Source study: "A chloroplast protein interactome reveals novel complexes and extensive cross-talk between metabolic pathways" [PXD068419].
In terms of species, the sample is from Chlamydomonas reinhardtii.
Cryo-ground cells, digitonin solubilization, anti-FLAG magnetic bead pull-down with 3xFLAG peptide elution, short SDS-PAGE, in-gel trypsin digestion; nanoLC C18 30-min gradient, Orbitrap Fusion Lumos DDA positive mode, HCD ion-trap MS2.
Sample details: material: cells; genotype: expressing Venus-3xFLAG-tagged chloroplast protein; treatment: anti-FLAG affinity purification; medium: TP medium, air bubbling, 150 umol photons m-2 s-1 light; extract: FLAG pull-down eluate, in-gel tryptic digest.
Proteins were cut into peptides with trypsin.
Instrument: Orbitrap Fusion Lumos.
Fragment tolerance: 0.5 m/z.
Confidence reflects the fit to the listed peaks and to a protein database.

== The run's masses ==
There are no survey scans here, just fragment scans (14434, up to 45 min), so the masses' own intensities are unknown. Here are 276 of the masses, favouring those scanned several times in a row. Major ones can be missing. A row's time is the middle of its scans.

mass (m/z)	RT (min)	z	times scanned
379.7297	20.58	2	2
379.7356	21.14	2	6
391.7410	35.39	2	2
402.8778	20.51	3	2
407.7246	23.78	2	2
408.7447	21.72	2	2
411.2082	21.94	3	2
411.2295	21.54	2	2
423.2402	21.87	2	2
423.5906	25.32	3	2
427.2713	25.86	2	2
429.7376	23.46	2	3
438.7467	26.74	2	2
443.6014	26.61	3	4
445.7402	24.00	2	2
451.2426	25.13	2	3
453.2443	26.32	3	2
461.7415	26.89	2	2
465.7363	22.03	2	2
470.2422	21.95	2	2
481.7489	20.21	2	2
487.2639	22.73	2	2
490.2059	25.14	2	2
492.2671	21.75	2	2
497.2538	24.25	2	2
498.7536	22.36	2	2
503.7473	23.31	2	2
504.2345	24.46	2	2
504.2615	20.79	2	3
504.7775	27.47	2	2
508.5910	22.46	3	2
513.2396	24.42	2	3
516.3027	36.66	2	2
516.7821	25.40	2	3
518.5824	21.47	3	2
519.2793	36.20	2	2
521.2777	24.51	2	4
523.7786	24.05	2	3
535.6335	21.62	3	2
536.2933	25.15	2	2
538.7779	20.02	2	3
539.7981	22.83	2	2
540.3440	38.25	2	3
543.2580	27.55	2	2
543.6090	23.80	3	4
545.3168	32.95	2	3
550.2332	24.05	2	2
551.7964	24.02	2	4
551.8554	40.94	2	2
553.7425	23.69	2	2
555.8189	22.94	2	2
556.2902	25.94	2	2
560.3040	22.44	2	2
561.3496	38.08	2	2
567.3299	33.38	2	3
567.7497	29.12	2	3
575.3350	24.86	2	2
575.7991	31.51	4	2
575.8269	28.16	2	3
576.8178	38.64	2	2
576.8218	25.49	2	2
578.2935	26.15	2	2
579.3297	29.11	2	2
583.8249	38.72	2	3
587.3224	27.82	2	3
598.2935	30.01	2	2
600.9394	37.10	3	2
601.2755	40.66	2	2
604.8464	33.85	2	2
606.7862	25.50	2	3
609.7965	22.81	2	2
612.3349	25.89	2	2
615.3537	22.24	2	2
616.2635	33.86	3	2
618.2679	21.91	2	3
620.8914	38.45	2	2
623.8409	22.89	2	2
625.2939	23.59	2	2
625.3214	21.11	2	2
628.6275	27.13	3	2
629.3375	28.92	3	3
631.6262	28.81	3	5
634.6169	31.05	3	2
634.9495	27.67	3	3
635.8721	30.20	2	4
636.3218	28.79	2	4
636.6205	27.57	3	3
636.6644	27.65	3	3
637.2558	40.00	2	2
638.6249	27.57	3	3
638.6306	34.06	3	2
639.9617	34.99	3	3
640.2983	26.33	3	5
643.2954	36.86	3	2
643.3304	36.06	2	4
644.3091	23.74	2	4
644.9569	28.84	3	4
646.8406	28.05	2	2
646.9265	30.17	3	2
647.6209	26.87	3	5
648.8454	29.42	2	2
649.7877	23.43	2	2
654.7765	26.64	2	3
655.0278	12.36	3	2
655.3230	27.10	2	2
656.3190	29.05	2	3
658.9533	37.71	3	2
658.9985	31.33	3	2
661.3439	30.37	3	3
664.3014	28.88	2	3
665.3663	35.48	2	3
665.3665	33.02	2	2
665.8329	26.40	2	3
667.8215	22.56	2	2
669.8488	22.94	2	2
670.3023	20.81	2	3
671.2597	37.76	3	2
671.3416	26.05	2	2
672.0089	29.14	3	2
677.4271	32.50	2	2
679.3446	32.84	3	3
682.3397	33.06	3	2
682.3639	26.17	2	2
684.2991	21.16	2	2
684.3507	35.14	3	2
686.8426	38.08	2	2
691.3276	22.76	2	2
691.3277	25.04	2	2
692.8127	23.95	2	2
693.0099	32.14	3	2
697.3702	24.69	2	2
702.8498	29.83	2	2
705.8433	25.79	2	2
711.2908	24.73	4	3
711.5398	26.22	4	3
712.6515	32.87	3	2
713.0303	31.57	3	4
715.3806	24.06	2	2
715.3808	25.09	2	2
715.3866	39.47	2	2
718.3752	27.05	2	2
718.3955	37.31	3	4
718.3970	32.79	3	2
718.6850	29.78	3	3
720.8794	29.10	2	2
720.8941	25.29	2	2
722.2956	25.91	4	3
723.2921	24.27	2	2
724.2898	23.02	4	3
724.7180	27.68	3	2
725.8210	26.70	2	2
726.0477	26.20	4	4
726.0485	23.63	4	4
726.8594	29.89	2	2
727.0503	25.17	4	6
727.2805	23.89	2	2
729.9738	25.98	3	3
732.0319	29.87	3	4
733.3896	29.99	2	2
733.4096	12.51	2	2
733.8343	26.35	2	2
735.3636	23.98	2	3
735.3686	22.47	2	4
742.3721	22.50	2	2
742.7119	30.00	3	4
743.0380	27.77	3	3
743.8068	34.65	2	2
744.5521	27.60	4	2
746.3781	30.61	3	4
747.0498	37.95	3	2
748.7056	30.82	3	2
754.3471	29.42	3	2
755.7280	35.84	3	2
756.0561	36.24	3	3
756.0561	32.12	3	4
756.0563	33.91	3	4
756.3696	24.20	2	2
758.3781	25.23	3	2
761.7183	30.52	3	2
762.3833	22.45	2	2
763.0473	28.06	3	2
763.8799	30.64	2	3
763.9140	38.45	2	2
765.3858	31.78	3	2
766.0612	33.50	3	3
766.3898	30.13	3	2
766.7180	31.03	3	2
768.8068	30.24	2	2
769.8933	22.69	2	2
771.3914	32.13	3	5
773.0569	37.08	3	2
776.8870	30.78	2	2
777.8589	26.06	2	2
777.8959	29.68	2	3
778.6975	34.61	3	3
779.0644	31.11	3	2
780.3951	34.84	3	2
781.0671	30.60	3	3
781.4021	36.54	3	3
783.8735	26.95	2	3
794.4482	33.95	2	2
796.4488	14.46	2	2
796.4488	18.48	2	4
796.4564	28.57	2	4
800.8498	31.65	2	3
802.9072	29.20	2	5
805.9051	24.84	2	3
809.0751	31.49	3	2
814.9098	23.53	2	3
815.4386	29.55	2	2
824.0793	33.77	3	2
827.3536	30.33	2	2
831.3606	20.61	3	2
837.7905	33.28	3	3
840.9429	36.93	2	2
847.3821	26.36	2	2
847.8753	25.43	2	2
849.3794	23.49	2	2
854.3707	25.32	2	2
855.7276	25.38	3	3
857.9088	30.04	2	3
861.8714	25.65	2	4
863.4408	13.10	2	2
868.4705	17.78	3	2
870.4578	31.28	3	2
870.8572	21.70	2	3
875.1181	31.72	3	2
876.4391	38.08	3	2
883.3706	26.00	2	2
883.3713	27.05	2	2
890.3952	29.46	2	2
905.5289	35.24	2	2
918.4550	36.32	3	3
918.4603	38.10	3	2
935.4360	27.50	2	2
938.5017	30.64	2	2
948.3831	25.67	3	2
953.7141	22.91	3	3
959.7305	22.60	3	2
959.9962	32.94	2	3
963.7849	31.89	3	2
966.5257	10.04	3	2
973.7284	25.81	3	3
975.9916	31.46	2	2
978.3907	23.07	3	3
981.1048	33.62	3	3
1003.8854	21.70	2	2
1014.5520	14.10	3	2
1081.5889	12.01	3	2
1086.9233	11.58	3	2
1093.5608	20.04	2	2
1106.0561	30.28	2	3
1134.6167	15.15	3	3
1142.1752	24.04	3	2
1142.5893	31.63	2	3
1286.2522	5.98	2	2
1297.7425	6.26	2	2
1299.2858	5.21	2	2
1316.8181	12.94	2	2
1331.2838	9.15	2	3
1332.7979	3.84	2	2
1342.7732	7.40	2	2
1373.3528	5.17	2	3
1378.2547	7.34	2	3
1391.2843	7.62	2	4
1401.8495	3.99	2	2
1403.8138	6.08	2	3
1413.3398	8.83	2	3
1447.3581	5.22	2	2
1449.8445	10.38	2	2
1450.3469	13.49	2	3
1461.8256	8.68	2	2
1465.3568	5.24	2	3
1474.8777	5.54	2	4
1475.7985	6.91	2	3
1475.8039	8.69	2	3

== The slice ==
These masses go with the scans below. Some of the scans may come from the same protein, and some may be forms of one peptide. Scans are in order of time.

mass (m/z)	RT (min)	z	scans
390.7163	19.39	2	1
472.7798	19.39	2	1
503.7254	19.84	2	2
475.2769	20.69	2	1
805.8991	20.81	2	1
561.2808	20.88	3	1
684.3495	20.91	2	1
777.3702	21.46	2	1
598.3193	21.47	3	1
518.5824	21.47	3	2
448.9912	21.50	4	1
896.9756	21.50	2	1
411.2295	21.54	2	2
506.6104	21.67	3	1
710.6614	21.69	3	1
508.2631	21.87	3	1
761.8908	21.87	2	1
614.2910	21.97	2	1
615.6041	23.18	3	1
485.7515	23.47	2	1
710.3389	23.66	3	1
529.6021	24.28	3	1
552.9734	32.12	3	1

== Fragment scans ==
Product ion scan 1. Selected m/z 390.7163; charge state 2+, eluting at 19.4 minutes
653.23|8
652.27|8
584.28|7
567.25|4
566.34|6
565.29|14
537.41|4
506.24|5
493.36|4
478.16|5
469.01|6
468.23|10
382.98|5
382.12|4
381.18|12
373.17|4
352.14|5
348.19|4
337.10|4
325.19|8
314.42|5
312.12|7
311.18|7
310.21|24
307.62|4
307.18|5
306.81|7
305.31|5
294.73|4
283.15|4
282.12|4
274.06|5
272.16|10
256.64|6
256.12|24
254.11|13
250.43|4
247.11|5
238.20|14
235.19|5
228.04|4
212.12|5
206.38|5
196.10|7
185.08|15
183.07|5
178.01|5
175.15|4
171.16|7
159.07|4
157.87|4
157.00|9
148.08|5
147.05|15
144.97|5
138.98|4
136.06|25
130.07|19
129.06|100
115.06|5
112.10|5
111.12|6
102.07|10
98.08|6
Ranking:
1. KSPSAYK: 99%
Source protein: Pherophorin-C2 protein (Q3HTK5)
Interpreted peaks: {"y1-H2O": 129.06, "imm Y": 136.06, "y1": 147.05, "y2": 310.21, "y3": 381.18, "y4": 468.23, "y5": 565.29, "y5 isotope": 566.34, "y6": 652.27}

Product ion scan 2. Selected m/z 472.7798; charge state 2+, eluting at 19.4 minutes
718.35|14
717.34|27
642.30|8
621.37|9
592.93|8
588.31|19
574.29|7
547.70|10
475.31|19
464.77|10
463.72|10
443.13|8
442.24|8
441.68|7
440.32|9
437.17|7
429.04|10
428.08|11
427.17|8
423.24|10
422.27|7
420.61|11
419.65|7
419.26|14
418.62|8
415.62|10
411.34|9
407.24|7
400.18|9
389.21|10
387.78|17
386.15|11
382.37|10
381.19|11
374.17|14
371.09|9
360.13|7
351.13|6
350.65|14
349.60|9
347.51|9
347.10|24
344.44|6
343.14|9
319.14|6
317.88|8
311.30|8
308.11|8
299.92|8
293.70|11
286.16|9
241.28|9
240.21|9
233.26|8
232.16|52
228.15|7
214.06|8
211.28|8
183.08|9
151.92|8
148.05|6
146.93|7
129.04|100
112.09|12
Ranking:
1. VKEIKN[+0.9840]GR: 99%
Source protein: Chlorophyll a-b binding protein of LHCII type I, chloroplastic (cabII-1, P14273)
Interpreted peaks: {"y2-H2O": 214.06, "b2": 228.15, "y2": 232.16, "y3": 347.10, "y7++": 423.24, "a4": 442.24, "precursor-H2O++": 463.72, "y4": 475.31, "y5": 588.31, "y6": 717.34, "y6 isotope": 718.35}

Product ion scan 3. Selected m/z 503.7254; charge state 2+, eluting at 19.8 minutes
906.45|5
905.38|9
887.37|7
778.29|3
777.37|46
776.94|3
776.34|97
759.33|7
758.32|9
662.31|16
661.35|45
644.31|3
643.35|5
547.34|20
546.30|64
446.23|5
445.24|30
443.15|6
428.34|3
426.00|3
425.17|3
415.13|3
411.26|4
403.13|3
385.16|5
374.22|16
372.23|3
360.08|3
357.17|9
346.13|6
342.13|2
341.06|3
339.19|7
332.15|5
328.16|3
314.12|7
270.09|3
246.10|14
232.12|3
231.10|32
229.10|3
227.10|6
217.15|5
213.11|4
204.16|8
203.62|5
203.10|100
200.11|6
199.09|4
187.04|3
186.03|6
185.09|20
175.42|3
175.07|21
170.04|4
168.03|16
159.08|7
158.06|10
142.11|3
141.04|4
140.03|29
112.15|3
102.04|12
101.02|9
Ranking:
1. TEDDTAQAR: 99%
Source protein: Uncharacterized protein (CHLRE_08g368500v5, A8J450)
Interpreted peaks: {"y1-NH3": 158.06, "y1": 175.07, "a2": 203.10, "b2-H2O": 213.11, "y2-NH3": 229.10, "b2": 231.10, "y2": 246.10, "b3-H2O": 328.16, "b3": 346.13, "y3-NH3": 357.17, "y3": 374.22, "b4-H2O": 443.15, "y4": 445.24, "y4 isotope": 446.23, "y5": 546.30, "y5 isotope": 547.34, "y6-H2O": 643.35, "y6": 661.35, "y6 isotope": 662.31, "y7-H2O": 758.32, "y7": 776.34, "y8-H2O": 887.37, "y8": 905.38, "y8 isotope": 906.45}

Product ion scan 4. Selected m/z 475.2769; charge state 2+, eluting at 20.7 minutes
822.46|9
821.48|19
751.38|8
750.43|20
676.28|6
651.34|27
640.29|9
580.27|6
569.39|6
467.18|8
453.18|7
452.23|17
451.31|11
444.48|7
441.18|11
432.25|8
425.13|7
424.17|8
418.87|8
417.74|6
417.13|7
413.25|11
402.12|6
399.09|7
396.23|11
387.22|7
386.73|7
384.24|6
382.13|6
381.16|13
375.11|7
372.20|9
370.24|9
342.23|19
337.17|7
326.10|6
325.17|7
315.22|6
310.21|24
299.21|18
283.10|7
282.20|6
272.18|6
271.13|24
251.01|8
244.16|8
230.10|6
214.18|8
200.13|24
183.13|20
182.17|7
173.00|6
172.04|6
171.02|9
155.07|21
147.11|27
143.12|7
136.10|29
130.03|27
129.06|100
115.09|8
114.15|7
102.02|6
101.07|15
Ranking:
1. KAVAQAAYK: 99%
Source protein: Uncharacterized protein (CHLRE_02g081250v5, A0A2K3E0L8)
Interpreted peaks: {"a1": 101.07, "y1-H2O": 129.06, "imm Y": 136.10, "y1": 147.11, "b2-H2O": 182.17, "b2-NH3": 183.13, "b2": 200.13, "a3": 271.13, "b3-NH3": 282.20, "b3": 299.21, "y2": 310.21, "a4": 342.23, "b4": 370.24, "y3": 381.16, "y4": 452.23, "y4 isotope": 453.18, "b6": 569.39, "y5": 580.27, "b7": 640.29, "y6": 651.34, "y7": 750.43, "y7 isotope": 751.38, "y8": 821.48, "y8 isotope": 822.46}

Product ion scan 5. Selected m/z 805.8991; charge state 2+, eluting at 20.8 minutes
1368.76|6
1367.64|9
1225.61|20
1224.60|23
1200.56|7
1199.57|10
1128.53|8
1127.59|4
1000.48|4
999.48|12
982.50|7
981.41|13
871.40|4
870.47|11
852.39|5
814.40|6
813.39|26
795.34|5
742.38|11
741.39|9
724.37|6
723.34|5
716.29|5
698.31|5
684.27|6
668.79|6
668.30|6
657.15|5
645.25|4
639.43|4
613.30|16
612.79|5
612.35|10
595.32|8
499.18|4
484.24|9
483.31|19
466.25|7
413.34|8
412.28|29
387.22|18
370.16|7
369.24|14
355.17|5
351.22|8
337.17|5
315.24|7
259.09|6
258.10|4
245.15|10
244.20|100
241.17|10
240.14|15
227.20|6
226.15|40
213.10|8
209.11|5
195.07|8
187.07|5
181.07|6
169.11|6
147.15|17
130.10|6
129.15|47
Ranking:
1. KEEPKEEEEAPAPK: 99%
Source protein: Uncharacterized protein (CHLRE_02g081250v5, A0A2K3E0L8)
Interpreted peaks: {"y1-H2O": 129.15, "y1": 147.15, "y2-H2O": 226.15, "b2-H2O": 240.14, "y2": 244.20, "b2": 258.10, "y3": 315.24, "b3-H2O": 369.24, "b3": 387.22, "y4": 412.28, "y4 isotope": 413.34, "y5": 483.31, "b4": 484.24, "y6 or b5": 612.35, "y11++": 613.30, "b6 or y7": 741.39, "y8 or b7": 870.47, "b8-H2O or y9-H2O": 981.41, "y9 or b8": 999.48, "y10": 1127.59, "b9": 1128.53, "b10": 1199.57, "b10 isotope": 1200.56, "y11": 1224.60, "y11 isotope": 1225.61, "b12": 1367.64, "b12 isotope": 1368.76}

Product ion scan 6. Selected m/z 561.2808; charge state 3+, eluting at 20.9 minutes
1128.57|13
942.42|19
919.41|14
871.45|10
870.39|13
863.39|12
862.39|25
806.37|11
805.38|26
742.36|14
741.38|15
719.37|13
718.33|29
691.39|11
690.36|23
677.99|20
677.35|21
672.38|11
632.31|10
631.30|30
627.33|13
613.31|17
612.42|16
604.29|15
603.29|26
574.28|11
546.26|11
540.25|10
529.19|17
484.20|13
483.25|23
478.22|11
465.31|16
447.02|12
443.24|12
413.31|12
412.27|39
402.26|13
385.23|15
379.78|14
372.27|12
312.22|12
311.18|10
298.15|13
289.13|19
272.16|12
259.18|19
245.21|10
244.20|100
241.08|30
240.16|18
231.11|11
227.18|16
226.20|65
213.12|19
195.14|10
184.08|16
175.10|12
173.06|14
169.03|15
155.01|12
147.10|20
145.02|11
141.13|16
Ranking:
1. KEAPKEEEEEAPAPK: 99%
Source protein: Uncharacterized protein (CHLRE_02g081250v5, A0A2K3E0L8)
Interpreted peaks: {"y1": 147.10, "y2-H2O": 226.20, "b2-H2O": 240.16, "b2-NH3": 241.08, "y2": 244.20, "y3-NH3": 298.15, "b3-H2O": 311.18, "y4": 412.27, "y4 isotope": 413.31, "y5-H2O": 465.31, "y5": 483.25, "y6": 612.42, "y12++": 677.35, "y7": 741.38, "y8": 870.39, "y10": 1128.57}

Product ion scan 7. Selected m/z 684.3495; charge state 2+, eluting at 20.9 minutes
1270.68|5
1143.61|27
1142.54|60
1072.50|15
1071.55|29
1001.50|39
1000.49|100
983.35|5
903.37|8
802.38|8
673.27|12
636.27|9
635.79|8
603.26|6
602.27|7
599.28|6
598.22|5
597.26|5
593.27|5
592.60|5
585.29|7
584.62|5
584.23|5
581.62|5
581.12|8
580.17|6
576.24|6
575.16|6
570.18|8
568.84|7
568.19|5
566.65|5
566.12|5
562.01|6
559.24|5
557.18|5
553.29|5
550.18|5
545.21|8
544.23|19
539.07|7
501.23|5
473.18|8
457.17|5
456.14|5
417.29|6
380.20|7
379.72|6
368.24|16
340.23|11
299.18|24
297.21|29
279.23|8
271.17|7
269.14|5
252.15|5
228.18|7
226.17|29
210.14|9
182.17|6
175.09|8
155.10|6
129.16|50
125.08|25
Ranking:
1. PKAAPTEEAGPSGR: 99%
Source protein: Uncharacterized protein (CHLRE_08g368500v5, A8J450)
Interpreted peaks: {"y1": 175.09, "b2": 226.17, "a3": 269.14, "b3-H2O": 279.23, "b3": 297.21, "a4": 340.23, "b4": 368.24, "y5-NH3": 456.14, "y5": 473.18, "y6": 544.23, "y6 isotope": 545.21, "y13++": 636.27, "y7": 673.27, "y8": 802.38, "y9": 903.37, "y10-NH3": 983.35, "y10": 1000.49, "y10 isotope": 1001.50, "y11": 1071.55, "y11 isotope": 1072.50, "y12": 1142.54, "y12 isotope": 1143.61, "y13": 1270.68}

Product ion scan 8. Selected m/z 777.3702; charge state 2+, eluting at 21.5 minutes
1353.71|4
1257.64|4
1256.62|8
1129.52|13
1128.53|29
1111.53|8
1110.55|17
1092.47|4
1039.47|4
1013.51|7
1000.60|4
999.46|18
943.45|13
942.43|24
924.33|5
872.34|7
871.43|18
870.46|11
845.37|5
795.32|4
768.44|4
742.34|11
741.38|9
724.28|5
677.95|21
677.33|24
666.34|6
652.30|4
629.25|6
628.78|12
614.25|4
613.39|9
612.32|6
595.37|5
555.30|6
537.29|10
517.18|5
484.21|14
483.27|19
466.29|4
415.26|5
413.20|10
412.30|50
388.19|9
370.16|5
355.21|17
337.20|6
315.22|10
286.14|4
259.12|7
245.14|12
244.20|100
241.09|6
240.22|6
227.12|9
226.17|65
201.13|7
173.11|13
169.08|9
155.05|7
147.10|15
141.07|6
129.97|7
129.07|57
Compared with scan 6, the neutral mass is about 128.09 Da lighter. Shared peaks include scan 6's y2, y4, y5, y6, y7, y8, y10 and y12++.
Ranking:
1. EAPKEEEEEAPAPK: 99%
Source protein: Uncharacterized protein (CHLRE_02g081250v5, A0A2K3E0L8)
Interpreted peaks: {"y1-H2O": 129.07, "y1": 147.10, "a2": 173.11, "b2": 201.13, "y2-H2O": 226.17, "y2": 244.20, "y3": 315.22, "y4": 412.30, "y4 isotope": 413.20, "y5-NH3": 466.29, "y5": 483.27, "b5-H2O": 537.29, "b5": 555.30, "y6-NH3": 595.37, "y6": 612.32, "y11++": 628.78, "b6-H2O": 666.34, "y12++": 677.33, "y7-NH3": 724.28, "y7": 741.38, "precursor-H2O++": 768.44, "b7-H2O": 795.32, "y8": 870.46, "b8-H2O": 924.33, "b8": 942.43, "b8 isotope": 943.45, "y9": 999.46, "y9 isotope": 1000.60, "y10-H2O": 1110.55, "y10": 1128.53, "y10 isotope": 1129.52, "y11": 1256.62, "y11 isotope": 1257.64, "y12": 1353.71}

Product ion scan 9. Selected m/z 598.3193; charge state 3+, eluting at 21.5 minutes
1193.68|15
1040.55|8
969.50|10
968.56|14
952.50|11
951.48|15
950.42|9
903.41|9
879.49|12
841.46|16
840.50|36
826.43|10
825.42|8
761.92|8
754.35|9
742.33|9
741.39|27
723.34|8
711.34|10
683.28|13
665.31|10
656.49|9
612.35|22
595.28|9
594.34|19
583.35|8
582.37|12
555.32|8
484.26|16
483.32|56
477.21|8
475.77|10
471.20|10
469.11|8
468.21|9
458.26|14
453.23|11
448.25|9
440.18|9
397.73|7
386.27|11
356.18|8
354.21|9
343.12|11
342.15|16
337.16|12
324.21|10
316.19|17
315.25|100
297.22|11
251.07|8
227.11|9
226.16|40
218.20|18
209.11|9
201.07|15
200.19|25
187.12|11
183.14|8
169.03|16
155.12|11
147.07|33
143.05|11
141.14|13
Ranking:
1. AAKAEEPKQVEEPAPAK: 99%
Source protein: Uncharacterized protein (CHLRE_02g081250v5, A0A2K3E0L8)
Interpreted peaks: {"b2": 143.05, "y1": 147.07, "y2-H2O": 200.19, "y2": 218.20, "y3-H2O": 297.22, "y3": 315.25, "b4-H2O": 324.21, "b4": 342.15, "y4": 386.27, "b5-H2O": 453.23, "b5": 471.20, "b9++": 477.21, "y5": 483.32, "y5 isotope": 484.26, "b11-H2O++ or b6-H2O": 582.37, "y6-H2O": 594.34, "y6-H2O isotope": 595.28, "y6": 612.35, "y7-H2O": 723.34, "y7": 741.39, "y7 isotope": 742.33, "y14++": 761.92, "b8": 825.42, "y15++": 826.43, "y8": 840.50, "y8 isotope": 841.46, "y9-NH3": 951.48, "y9-NH3 isotope": 952.50, "y9": 968.56, "y9 isotope": 969.50, "y11": 1193.68}

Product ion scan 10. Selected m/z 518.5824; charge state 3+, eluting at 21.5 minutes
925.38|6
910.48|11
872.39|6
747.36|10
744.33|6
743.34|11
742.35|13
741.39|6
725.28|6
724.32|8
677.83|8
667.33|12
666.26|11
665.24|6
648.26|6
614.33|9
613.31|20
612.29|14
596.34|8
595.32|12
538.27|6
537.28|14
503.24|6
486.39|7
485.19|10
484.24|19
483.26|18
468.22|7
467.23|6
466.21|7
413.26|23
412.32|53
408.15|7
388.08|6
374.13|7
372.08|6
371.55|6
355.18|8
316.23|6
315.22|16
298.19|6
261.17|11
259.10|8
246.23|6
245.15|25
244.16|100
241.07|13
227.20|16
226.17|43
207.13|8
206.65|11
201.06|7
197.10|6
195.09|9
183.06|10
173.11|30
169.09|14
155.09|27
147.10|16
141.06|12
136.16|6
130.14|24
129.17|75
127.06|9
Same neutral mass as scan 8, at another charge and at about the same time. Shared peaks include scan 8's y1, y2, y3, y4, y5, y6, y7 and y12++.
Ranking:
1. EAPKEEEEEAPAPK: 99%
Source protein: Uncharacterized protein (CHLRE_02g081250v5, A0A2K3E0L8)
Interpreted peaks: {"y1-H2O": 129.17, "y1": 147.10, "a2": 173.11, "b2-H2O": 183.06, "b2": 201.06, "y4++": 206.65, "y2-H2O": 226.17, "y2": 244.16, "y3": 315.22, "b4-H2O": 408.15, "y4": 412.32, "y5-NH3": 466.21, "y5": 483.26, "b5-H2O": 537.28, "y6-NH3": 595.32, "y6": 612.29, "b6-H2O": 666.26, "b6-NH3": 667.33, "y12++": 677.83, "y7-NH3": 724.32, "y7": 741.39, "b8-NH3": 925.38}

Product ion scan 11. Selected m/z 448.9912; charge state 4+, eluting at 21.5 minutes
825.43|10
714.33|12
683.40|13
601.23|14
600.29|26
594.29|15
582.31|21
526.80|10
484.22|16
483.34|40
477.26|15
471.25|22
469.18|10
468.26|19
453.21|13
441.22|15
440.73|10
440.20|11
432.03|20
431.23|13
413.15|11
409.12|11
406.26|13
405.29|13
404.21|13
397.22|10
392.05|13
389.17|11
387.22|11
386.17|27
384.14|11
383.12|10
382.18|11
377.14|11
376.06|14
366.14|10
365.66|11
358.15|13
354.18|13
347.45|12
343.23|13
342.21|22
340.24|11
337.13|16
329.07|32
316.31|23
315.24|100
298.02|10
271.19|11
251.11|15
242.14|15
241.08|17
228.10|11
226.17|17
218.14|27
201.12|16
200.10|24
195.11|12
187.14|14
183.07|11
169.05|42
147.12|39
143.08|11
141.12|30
The same neutral mass as scan 9, in a different charge state and at about the same time. Recurring here: scan 9's b5, b8, b9++, y1, y2, y3, y4 and y5.
Ranking:
1. AAKAEEPKQVEEPAPAK: 99%
Source protein: Uncharacterized protein (CHLRE_02g081250v5, A0A2K3E0L8)
Interpreted peaks: {"b2": 143.08, "y1": 147.12, "y2-H2O": 200.10, "y2": 218.14, "b3": 271.19, "y3": 315.24, "b4": 342.21, "y4": 386.17, "b8++": 413.15, "b5-H2O": 453.21, "b5": 471.25, "b9++": 477.26, "y5": 483.34, "y5 isotope": 484.22, "b10++": 526.80, "b6-H2O or b11-H2O++": 582.31, "y6-H2O": 594.29, "b6": 600.29, "b8": 825.43}

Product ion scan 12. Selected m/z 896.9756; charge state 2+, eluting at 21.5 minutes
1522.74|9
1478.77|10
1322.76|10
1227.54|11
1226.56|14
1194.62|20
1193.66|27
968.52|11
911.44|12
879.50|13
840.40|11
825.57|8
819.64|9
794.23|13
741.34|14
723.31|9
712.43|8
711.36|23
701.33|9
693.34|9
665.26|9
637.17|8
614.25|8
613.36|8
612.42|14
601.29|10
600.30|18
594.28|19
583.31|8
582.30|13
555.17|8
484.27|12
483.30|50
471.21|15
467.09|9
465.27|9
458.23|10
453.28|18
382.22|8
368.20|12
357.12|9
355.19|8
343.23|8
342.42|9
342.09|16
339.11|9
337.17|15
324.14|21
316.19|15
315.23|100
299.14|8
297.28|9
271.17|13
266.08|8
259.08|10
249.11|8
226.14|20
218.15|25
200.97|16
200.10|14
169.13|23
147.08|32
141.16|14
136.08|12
Same neutral mass as scan 9, at another charge and at about the same time. Recurring here: scan 9's y2, y3, y5, y6, y7, y8, y9 and y11.
Ranking:
1. AAKAEEPKQVEEPAPAK: 99%
Source protein: Uncharacterized protein (CHLRE_02g081250v5, A0A2K3E0L8)
Interpreted peaks: {"y1": 147.08, "y2-H2O": 200.10, "y2": 218.15, "b3": 271.17, "y3-H2O": 297.28, "y3": 315.23, "b4-H2O": 324.14, "b4": 342.09, "y4-H2O": 368.20, "b5-H2O": 453.28, "y5-H2O": 465.27, "b5": 471.21, "y5": 483.30, "y5 isotope": 484.27, "b6-H2O": 582.30, "y6-H2O": 594.28, "b6": 600.30, "y6": 612.42, "y7-H2O": 723.31, "y7": 741.34, "b8": 825.57, "y8": 840.40, "y9": 968.52, "y11": 1193.66, "y11 isotope": 1194.62, "y12": 1322.76, "b14": 1478.77, "y14": 1522.74}

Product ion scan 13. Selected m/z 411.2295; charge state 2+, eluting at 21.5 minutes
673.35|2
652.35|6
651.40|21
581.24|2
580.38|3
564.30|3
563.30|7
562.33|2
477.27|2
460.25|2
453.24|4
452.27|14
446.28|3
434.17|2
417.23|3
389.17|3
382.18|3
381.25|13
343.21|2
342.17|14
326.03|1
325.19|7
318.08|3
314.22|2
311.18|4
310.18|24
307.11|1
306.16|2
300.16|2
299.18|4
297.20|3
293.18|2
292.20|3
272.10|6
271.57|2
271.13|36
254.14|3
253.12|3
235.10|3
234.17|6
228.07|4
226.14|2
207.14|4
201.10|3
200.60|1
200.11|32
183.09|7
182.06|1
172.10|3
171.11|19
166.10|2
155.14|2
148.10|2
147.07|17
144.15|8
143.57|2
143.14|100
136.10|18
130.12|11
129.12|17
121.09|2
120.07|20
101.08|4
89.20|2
Compared with scan 4, this peptide measures about 128.09 Da lighter. Recurring here: scan 4's y1, y2, y3, y4, y5 and y6. Moved by the same mass: that scan's b3 to 171.11 (b2 here).
Ranking:
1. AVAQAAYK: 99%
Source protein: Uncharacterized protein (CHLRE_02g081250v5, A0A2K3E0L8)
Interpreted peaks: {"y1-H2O": 129.12, "imm Y": 136.10, "a2": 143.14, "y1": 147.07, "b2": 171.11, "y2-H2O": 292.20, "y2": 310.18, "a4": 342.17, "y3": 381.25, "y3 isotope": 382.18, "y4": 452.27, "y4 isotope": 453.24, "y5-H2O": 562.33, "y5-NH3": 563.30, "y5-NH3 isotope": 564.30, "y5": 580.38, "y5 isotope": 581.24, "y6": 651.40, "y6 isotope": 652.35}

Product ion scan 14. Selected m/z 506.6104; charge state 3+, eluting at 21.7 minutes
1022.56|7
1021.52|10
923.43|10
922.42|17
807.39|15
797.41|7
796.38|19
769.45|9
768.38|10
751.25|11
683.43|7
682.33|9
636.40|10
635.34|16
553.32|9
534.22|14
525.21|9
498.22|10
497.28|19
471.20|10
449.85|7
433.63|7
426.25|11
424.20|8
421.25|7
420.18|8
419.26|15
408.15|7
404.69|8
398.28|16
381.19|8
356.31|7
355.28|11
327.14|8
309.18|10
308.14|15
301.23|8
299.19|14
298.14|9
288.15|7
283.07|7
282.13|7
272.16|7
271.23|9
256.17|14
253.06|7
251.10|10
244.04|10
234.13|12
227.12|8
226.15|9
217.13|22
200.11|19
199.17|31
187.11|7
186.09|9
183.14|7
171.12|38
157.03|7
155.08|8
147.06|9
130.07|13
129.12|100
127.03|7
Ranking:
1. AKVVVVDGDTDGKSK: 99%
Source protein: Uncharacterized protein (CHLRE_02g081250v5, A0A2K3E0L8)
Interpreted peaks: {"y1-H2O": 129.12, "y1": 147.06, "b2-NH3": 183.14, "y2-NH3": 217.13, "y2": 234.13, "y7+++": 251.10, "a3": 271.23, "b3-NH3": 282.13, "b3": 299.19, "b4-NH3": 381.19, "b4": 398.28, "y8++": 404.69, "y4": 419.26, "b5": 497.28, "y5": 534.22, "y6": 635.34, "b8": 768.38, "y8": 807.39, "y9": 922.42, "y9 isotope": 923.43, "y10": 1021.52, "y10 isotope": 1022.56}

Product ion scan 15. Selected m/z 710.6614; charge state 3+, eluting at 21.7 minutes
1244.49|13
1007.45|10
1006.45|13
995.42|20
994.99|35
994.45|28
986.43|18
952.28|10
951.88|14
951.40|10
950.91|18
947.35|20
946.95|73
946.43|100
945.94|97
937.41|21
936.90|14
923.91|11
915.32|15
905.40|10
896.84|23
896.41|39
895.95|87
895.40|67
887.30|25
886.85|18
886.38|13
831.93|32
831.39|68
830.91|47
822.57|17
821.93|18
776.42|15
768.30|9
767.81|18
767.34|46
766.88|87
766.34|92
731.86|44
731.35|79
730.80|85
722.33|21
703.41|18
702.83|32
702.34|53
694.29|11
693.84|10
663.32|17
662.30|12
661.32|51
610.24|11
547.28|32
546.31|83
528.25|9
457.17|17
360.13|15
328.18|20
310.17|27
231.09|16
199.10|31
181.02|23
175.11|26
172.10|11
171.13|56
Compared with scan 3, this peptide measures about 1123.53 Da heavier. The peaks in common include scan 3's y1, y5, y6, y7 and y8.
Ranking:
1. AAPTEEAGPSGRTEDDTAQAR: 99%
Source protein: Uncharacterized protein (CHLRE_08g368500v5, A8J450)
Interpreted peaks: {"y1": 175.11, "y5-H2O": 528.25, "y5": 546.31, "y5 isotope": 547.28, "y11++": 610.24, "y6": 661.32, "y6 isotope": 662.30, "y13++": 702.34, "y14++": 730.80, "y15++": 766.34, "y7": 776.42, "y16-H2O++": 821.93, "y16++": 830.91, "y17++": 895.40, "y8": 905.40, "y18++": 945.94, "y19++": 994.45, "y9": 1006.45, "y9 isotope": 1007.45}

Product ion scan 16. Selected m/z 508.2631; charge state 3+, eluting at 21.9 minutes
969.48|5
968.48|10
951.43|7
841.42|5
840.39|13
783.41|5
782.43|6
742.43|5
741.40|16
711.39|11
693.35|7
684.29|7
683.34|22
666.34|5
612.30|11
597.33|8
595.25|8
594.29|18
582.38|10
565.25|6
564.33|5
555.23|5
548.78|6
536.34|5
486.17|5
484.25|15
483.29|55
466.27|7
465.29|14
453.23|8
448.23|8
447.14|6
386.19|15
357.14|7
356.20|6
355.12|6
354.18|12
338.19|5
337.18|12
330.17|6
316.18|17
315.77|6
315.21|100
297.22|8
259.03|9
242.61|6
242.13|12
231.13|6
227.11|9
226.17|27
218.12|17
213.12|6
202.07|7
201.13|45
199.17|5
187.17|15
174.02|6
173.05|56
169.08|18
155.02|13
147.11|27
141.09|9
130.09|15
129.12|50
Relative to scan 11, this peptide measures about 270.17 Da lighter. Shared peaks include scan 11's y1, y2, y3, y4 and y5. Shifted by that mass: scan 11's b5 to 201.13 (b2 here), b6 to 330.17 (b3 here), b8 to 555.23 (b5 here).
Ranking:
1. AEEPKQVEEPAPAK: 99%
Source protein: Uncharacterized protein (CHLRE_02g081250v5, A0A2K3E0L8)
Interpreted peaks: {"y1-H2O": 129.12, "y1": 147.11, "a2": 173.05, "b2": 201.13, "y2": 218.12, "y5++": 242.13, "y3-H2O": 297.22, "y3": 315.21, "b3": 330.17, "y4": 386.19, "y5-H2O": 465.29, "y5": 483.29, "y5 isotope": 484.25, "y10++": 548.78, "b5": 555.23, "y6-H2O": 594.29, "y6-H2O isotope": 595.25, "y11++": 597.33, "y6": 612.30, "b6-NH3": 666.34, "b6": 683.34, "b6 isotope": 684.29, "y7": 741.40, "y7 isotope": 742.43, "b7": 782.43, "y8": 840.39, "y8 isotope": 841.42, "y9-NH3": 951.43, "y9": 968.48, "y9 isotope": 969.48}

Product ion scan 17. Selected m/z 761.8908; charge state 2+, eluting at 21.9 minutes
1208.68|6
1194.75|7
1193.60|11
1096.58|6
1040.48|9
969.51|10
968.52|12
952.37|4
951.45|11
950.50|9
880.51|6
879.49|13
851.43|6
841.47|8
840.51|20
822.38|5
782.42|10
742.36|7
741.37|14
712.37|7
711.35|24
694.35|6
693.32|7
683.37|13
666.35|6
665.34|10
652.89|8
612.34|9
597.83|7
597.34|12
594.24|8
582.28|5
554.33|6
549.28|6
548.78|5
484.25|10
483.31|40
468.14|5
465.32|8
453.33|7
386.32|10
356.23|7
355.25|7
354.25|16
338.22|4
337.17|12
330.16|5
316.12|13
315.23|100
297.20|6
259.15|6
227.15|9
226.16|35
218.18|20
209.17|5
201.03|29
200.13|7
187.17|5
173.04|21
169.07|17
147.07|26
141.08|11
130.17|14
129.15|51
Same neutral mass as scan 16, in a different charge state and at about the same time. The peaks in common include that scan's y4, y5, y6, y7, y8, y9, y10++ and y11++.
Ranking:
1. AEEPKQVEEPAPAK: 99%
Source protein: Uncharacterized protein (CHLRE_02g081250v5, A0A2K3E0L8)
Interpreted peaks: {"y1-H2O": 129.15, "y1": 147.07, "a2": 173.04, "y2-H2O": 200.13, "b2": 201.03, "y2": 218.18, "y3-H2O": 297.20, "y3": 315.23, "b3": 330.16, "y4": 386.32, "y5-H2O": 465.32, "y5": 483.31, "y5 isotope": 484.25, "y10++": 548.78, "y6-H2O": 594.24, "y11++": 597.34, "y6": 612.34, "y12-H2O++": 652.89, "b6-H2O": 665.34, "b6": 683.37, "y7": 741.37, "y7 isotope": 742.36, "b7": 782.42, "y8-H2O": 822.38, "y8": 840.51, "y8 isotope": 841.47, "y9-H2O": 950.50, "y9-NH3": 951.45, "y9-NH3 isotope": 952.37, "y9": 968.52, "y9 isotope": 969.51, "b9": 1040.48, "y10": 1096.58, "y11": 1193.60, "y11 isotope": 1194.75, "b11": 1208.68}

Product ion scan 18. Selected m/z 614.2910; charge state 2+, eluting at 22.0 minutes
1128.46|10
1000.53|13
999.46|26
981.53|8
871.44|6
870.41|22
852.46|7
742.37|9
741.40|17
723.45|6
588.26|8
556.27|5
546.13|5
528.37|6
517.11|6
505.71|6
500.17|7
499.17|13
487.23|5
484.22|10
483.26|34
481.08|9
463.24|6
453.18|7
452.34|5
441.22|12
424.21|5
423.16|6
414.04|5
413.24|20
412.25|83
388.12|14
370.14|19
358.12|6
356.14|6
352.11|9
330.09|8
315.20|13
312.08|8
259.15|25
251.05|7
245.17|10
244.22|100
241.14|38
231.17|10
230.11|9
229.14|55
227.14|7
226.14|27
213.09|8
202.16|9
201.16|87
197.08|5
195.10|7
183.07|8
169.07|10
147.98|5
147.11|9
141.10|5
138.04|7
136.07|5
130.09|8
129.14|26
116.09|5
Ranking:
1. VEEEEEAPAPK: 99%
Source protein: Uncharacterized protein (CHLRE_02g081250v5, A0A2K3E0L8)
Interpreted peaks: {"y1-H2O": 129.14, "y1": 147.11, "a2": 201.16, "y2-H2O": 226.14, "b2": 229.14, "y2": 244.22, "y3": 315.20, "a3": 330.09, "b3": 358.12, "y4": 412.25, "y4 isotope": 413.24, "y5": 483.26, "y5 isotope": 484.22, "b4": 487.23, "a5": 588.26, "y7-H2O": 723.45, "y7": 741.40, "y7 isotope": 742.37, "y8-H2O": 852.46, "y8": 870.41, "y8 isotope": 871.44, "y9-H2O": 981.53, "y9": 999.46, "y9 isotope": 1000.53, "y10": 1128.46}

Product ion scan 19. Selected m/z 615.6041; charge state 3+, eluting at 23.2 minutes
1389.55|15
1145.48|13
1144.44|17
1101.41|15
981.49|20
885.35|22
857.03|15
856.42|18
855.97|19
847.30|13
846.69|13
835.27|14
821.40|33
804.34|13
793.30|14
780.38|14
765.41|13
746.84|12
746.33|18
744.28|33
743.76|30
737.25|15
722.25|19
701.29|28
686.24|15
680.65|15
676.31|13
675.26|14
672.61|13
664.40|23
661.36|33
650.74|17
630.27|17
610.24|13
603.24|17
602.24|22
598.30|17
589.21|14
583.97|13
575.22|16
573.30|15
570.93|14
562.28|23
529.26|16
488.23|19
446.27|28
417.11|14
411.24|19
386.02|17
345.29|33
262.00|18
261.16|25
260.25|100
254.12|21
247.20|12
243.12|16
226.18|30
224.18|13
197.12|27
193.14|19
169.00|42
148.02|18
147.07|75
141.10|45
Ranking:
1. VPAGC[+57.0215]TDYC[+57.0215]C[+57.0215]SKADLK: 99%
Source protein: Pherophorin-C2 protein (Q3HTK5)
Interpreted peaks: {"y1": 147.07, "a2": 169.00, "b2": 197.12, "y2-NH3 or b5++": 243.12, "y2": 260.25, "y7++": 411.24, "y4": 446.27, "y10++": 630.27, "y6": 661.36, "y11++": 680.65, "b7": 701.29, "y13-H2O++": 780.38, "b14++": 793.30, "y7-NH3": 804.34, "y7": 821.40, "y8": 981.49, "y9": 1144.44, "y9 isotope": 1145.48}

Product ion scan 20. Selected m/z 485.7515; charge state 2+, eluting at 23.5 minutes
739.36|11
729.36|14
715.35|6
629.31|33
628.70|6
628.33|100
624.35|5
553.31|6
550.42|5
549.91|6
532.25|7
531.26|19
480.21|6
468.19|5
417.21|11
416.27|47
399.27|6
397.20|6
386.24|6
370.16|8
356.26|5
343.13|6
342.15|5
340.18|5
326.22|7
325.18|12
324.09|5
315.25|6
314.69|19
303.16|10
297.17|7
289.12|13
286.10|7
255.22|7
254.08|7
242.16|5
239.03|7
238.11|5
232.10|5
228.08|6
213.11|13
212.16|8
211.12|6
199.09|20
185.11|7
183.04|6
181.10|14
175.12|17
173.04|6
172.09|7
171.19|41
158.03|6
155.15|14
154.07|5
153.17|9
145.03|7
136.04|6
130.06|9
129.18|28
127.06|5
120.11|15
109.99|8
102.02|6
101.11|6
Ranking:
1. SGPTPDIAGR: 99%
Source protein: Plastid lipid-associated protein/fibrillin conserved domain-containing protein (CHLRE_12g534250v5, A8IVP7)
Interpreted peaks: {"b2-H2O": 127.06, "b2": 145.03, "y1": 175.12, "y2": 232.10, "b3": 242.16, "y3-NH3": 286.10, "y3": 303.16, "y6++": 314.69, "b4-H2O": 325.18, "b4": 343.13, "y4-NH3": 399.27, "y4": 416.27, "y4 isotope": 417.21, "y5": 531.26, "y5 isotope": 532.25, "y6": 628.33, "y7": 729.36, "b8": 739.36}

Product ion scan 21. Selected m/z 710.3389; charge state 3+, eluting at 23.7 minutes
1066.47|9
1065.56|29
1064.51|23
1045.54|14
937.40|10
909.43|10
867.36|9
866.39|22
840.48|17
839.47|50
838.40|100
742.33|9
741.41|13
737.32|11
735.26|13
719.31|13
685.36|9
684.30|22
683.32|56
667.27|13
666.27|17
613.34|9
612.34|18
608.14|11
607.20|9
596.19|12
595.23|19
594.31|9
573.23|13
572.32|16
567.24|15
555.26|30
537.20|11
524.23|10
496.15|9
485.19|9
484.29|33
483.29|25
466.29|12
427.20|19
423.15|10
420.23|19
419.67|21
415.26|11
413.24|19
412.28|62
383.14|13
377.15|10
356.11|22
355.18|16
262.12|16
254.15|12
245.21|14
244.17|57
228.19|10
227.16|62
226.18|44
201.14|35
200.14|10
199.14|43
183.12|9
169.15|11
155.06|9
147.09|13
Ranking:
1. [-17.0265]-QAAEPKEEAQPEPEEAPAPK: 99%
Source protein: Uncharacterized protein (CHLRE_02g081250v5, A0A2K3E0L8)
Interpreted peaks: {"y1": 147.09, "a2": 155.06, "b2": 183.12, "y2-H2O or a3": 226.18, "y2-NH3": 227.16, "y2": 244.17, "b3": 254.15, "a4": 355.18, "b4": 383.14, "y4": 412.28, "y4 isotope": 413.24, "y5-NH3": 466.29, "y5": 483.29, "y9++": 484.29, "y6-H2O": 594.31, "y6": 612.34, "y6 isotope": 613.34, "b7-H2O": 719.31, "b7": 737.32, "y7": 741.41, "y8": 838.40, "y8 isotope": 839.47, "b8": 866.39, "b8 isotope": 867.36, "a9": 909.43, "b9": 937.40, "y10": 1064.51, "b10": 1065.56, "b10 isotope": 1066.47}

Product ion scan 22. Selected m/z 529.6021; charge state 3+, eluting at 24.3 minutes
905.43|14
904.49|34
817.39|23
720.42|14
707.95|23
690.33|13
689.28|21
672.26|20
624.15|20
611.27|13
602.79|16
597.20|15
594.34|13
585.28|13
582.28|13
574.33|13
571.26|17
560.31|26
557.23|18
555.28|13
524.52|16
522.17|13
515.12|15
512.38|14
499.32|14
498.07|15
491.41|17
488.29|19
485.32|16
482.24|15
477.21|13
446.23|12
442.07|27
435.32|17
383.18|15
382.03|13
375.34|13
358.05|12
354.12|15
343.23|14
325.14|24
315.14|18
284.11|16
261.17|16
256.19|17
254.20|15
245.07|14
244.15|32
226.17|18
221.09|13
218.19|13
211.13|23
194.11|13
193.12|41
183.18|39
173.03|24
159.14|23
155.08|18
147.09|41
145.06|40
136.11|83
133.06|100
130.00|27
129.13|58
Ranking:
1. ATPLNWSKDQANGGK: 99%
Source protein: Pherophorin-C2 protein (Q3HTK5)
Interpreted peaks: {"y1-H2O": 129.13, "a2": 145.06, "y1": 147.09, "b2-H2O": 155.08, "imm W": 159.14, "b2": 173.03, "y3-NH3": 244.15, "y3": 261.17, "b4": 383.18, "y5": 446.23, "y6-NH3": 557.23, "b10++": 571.26, "y6": 574.33, "y11++": 602.79, "y7": 689.28, "y13++": 707.95, "y8": 817.39, "y9": 904.49, "y9 isotope": 905.43}

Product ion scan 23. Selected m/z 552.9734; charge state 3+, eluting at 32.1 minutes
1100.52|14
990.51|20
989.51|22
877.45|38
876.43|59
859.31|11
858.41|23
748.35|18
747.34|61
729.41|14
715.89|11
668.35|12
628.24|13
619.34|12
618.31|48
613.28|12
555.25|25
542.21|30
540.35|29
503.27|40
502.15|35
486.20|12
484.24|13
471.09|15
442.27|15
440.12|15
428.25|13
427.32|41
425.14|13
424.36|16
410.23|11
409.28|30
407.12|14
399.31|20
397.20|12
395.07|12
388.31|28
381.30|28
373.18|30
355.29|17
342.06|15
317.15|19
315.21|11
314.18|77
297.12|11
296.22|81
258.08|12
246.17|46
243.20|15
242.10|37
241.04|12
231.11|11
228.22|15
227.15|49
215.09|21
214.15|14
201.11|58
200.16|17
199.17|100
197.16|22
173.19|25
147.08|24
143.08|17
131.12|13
Ranking:
1. LISLLQLEEDDAAVK: 99%
Source protein: Uncharacterized protein (CHLRE_02g081250v5, A0A2K3E0L8)
Interpreted peaks: {"y1": 147.08, "a2": 199.17, "b2": 227.15, "y2": 246.17, "b3-H2O": 296.22, "b3": 314.18, "y3": 317.15, "y4": 388.31, "a4": 399.31, "b4-H2O": 409.28, "b4-H2O isotope": 410.23, "b4": 427.32, "b4 isotope": 428.25, "y5-NH3 or y9-H2O++": 486.20, "y5": 503.27, "b5": 540.35, "y6": 618.31, "y6 isotope": 619.34, "b6": 668.35, "y13++": 715.89, "y7": 747.34, "y7 isotope": 748.35, "y8-H2O": 858.41, "y8-H2O isotope": 859.31, "y8": 876.43, "y8 isotope": 877.45, "y9": 989.51, "y10-NH3": 1100.52}

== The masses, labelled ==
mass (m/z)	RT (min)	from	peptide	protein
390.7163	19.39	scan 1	KSPSAYK	Pherophorin-C2 protein (Q3HTK5)
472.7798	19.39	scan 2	VKEIKN[+0.9840]GR	cabII-1
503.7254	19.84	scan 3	TEDDTAQAR	Uncharacterized protein (A8J450)
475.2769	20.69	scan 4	KAVAQAAYK	Uncharacterized protein (A0A2K3E0L8)
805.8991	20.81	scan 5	KEEPKEEEEAPAPK	Uncharacterized protein (A0A2K3E0L8)
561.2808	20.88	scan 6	KEAPKEEEEEAPAPK	Uncharacterized protein (A0A2K3E0L8)
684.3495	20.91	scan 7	PKAAPTEEAGPSGR	Uncharacterized protein (A8J450)
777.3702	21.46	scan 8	EAPKEEEEEAPAPK	Uncharacterized protein (A0A2K3E0L8)
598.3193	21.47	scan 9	AAKAEEPKQVEEPAPAK	Uncharacterized protein (A0A2K3E0L8)
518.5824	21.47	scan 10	EAPKEEEEEAPAPK	Uncharacterized protein (A0A2K3E0L8)
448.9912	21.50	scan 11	AAKAEEPKQVEEPAPAK	Uncharacterized protein (A0A2K3E0L8)
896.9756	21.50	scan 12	AAKAEEPKQVEEPAPAK	Uncharacterized protein (A0A2K3E0L8)
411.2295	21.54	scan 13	AVAQAAYK	Uncharacterized protein (A0A2K3E0L8)
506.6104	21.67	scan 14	AKVVVVDGDTDGKSK	Uncharacterized protein (A0A2K3E0L8)
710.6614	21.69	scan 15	AAPTEEAGPSGRTEDDTAQAR	Uncharacterized protein (A8J450)
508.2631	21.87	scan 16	AEEPKQVEEPAPAK	Uncharacterized protein (A0A2K3E0L8)
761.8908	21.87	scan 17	AEEPKQVEEPAPAK	Uncharacterized protein (A0A2K3E0L8)
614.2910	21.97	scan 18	VEEEEEAPAPK	Uncharacterized protein (A0A2K3E0L8)
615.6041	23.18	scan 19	VPAGC[+57.0215]TDYC[+57.0215]C[+57.0215]SKADLK	Pherophorin-C2 protein (Q3HTK5)
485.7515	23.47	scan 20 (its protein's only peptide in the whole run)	SGPTPDIAGR	Plastid lipid-associated protein/fibrillin conserved domain-containing protein (A8IVP7) (rests on one peptide)
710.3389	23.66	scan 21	[-17.0265]-QAAEPKEEAQPEPEEAPAPK	Uncharacterized protein (A0A2K3E0L8)
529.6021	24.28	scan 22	ATPLNWSKDQANGGK	Pherophorin-C2 protein (Q3HTK5)
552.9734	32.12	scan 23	LISLLQLEEDDAAVK	Uncharacterized protein (A0A2K3E0L8)

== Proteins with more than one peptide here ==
- Scans 1, 19 and 22: 3 peptides of Pherophorin-C2 protein (Q3HTK5). These scans cover residues 36-42, 63-78 and 796-810 of its 853 residues.
- Scans 3, 7 and 15: 3 peptides of Uncharacterized protein (CHLRE_08g368500v5, A8J450). These scans cover residues 2-24 of its 181 residues.
- Scans 4, 5, 6, 8, 9, 10, 11, 12, 13, 14, 16, 17, 18, 21 and 23: 11 peptides of Uncharacterized protein (CHLRE_02g081250v5, A0A2K3E0L8). These scans cover residues 71-79, 140-154, 160-174, 365-384, 399-415, 463-476, 498-508 and 553-567 of its 763 residues.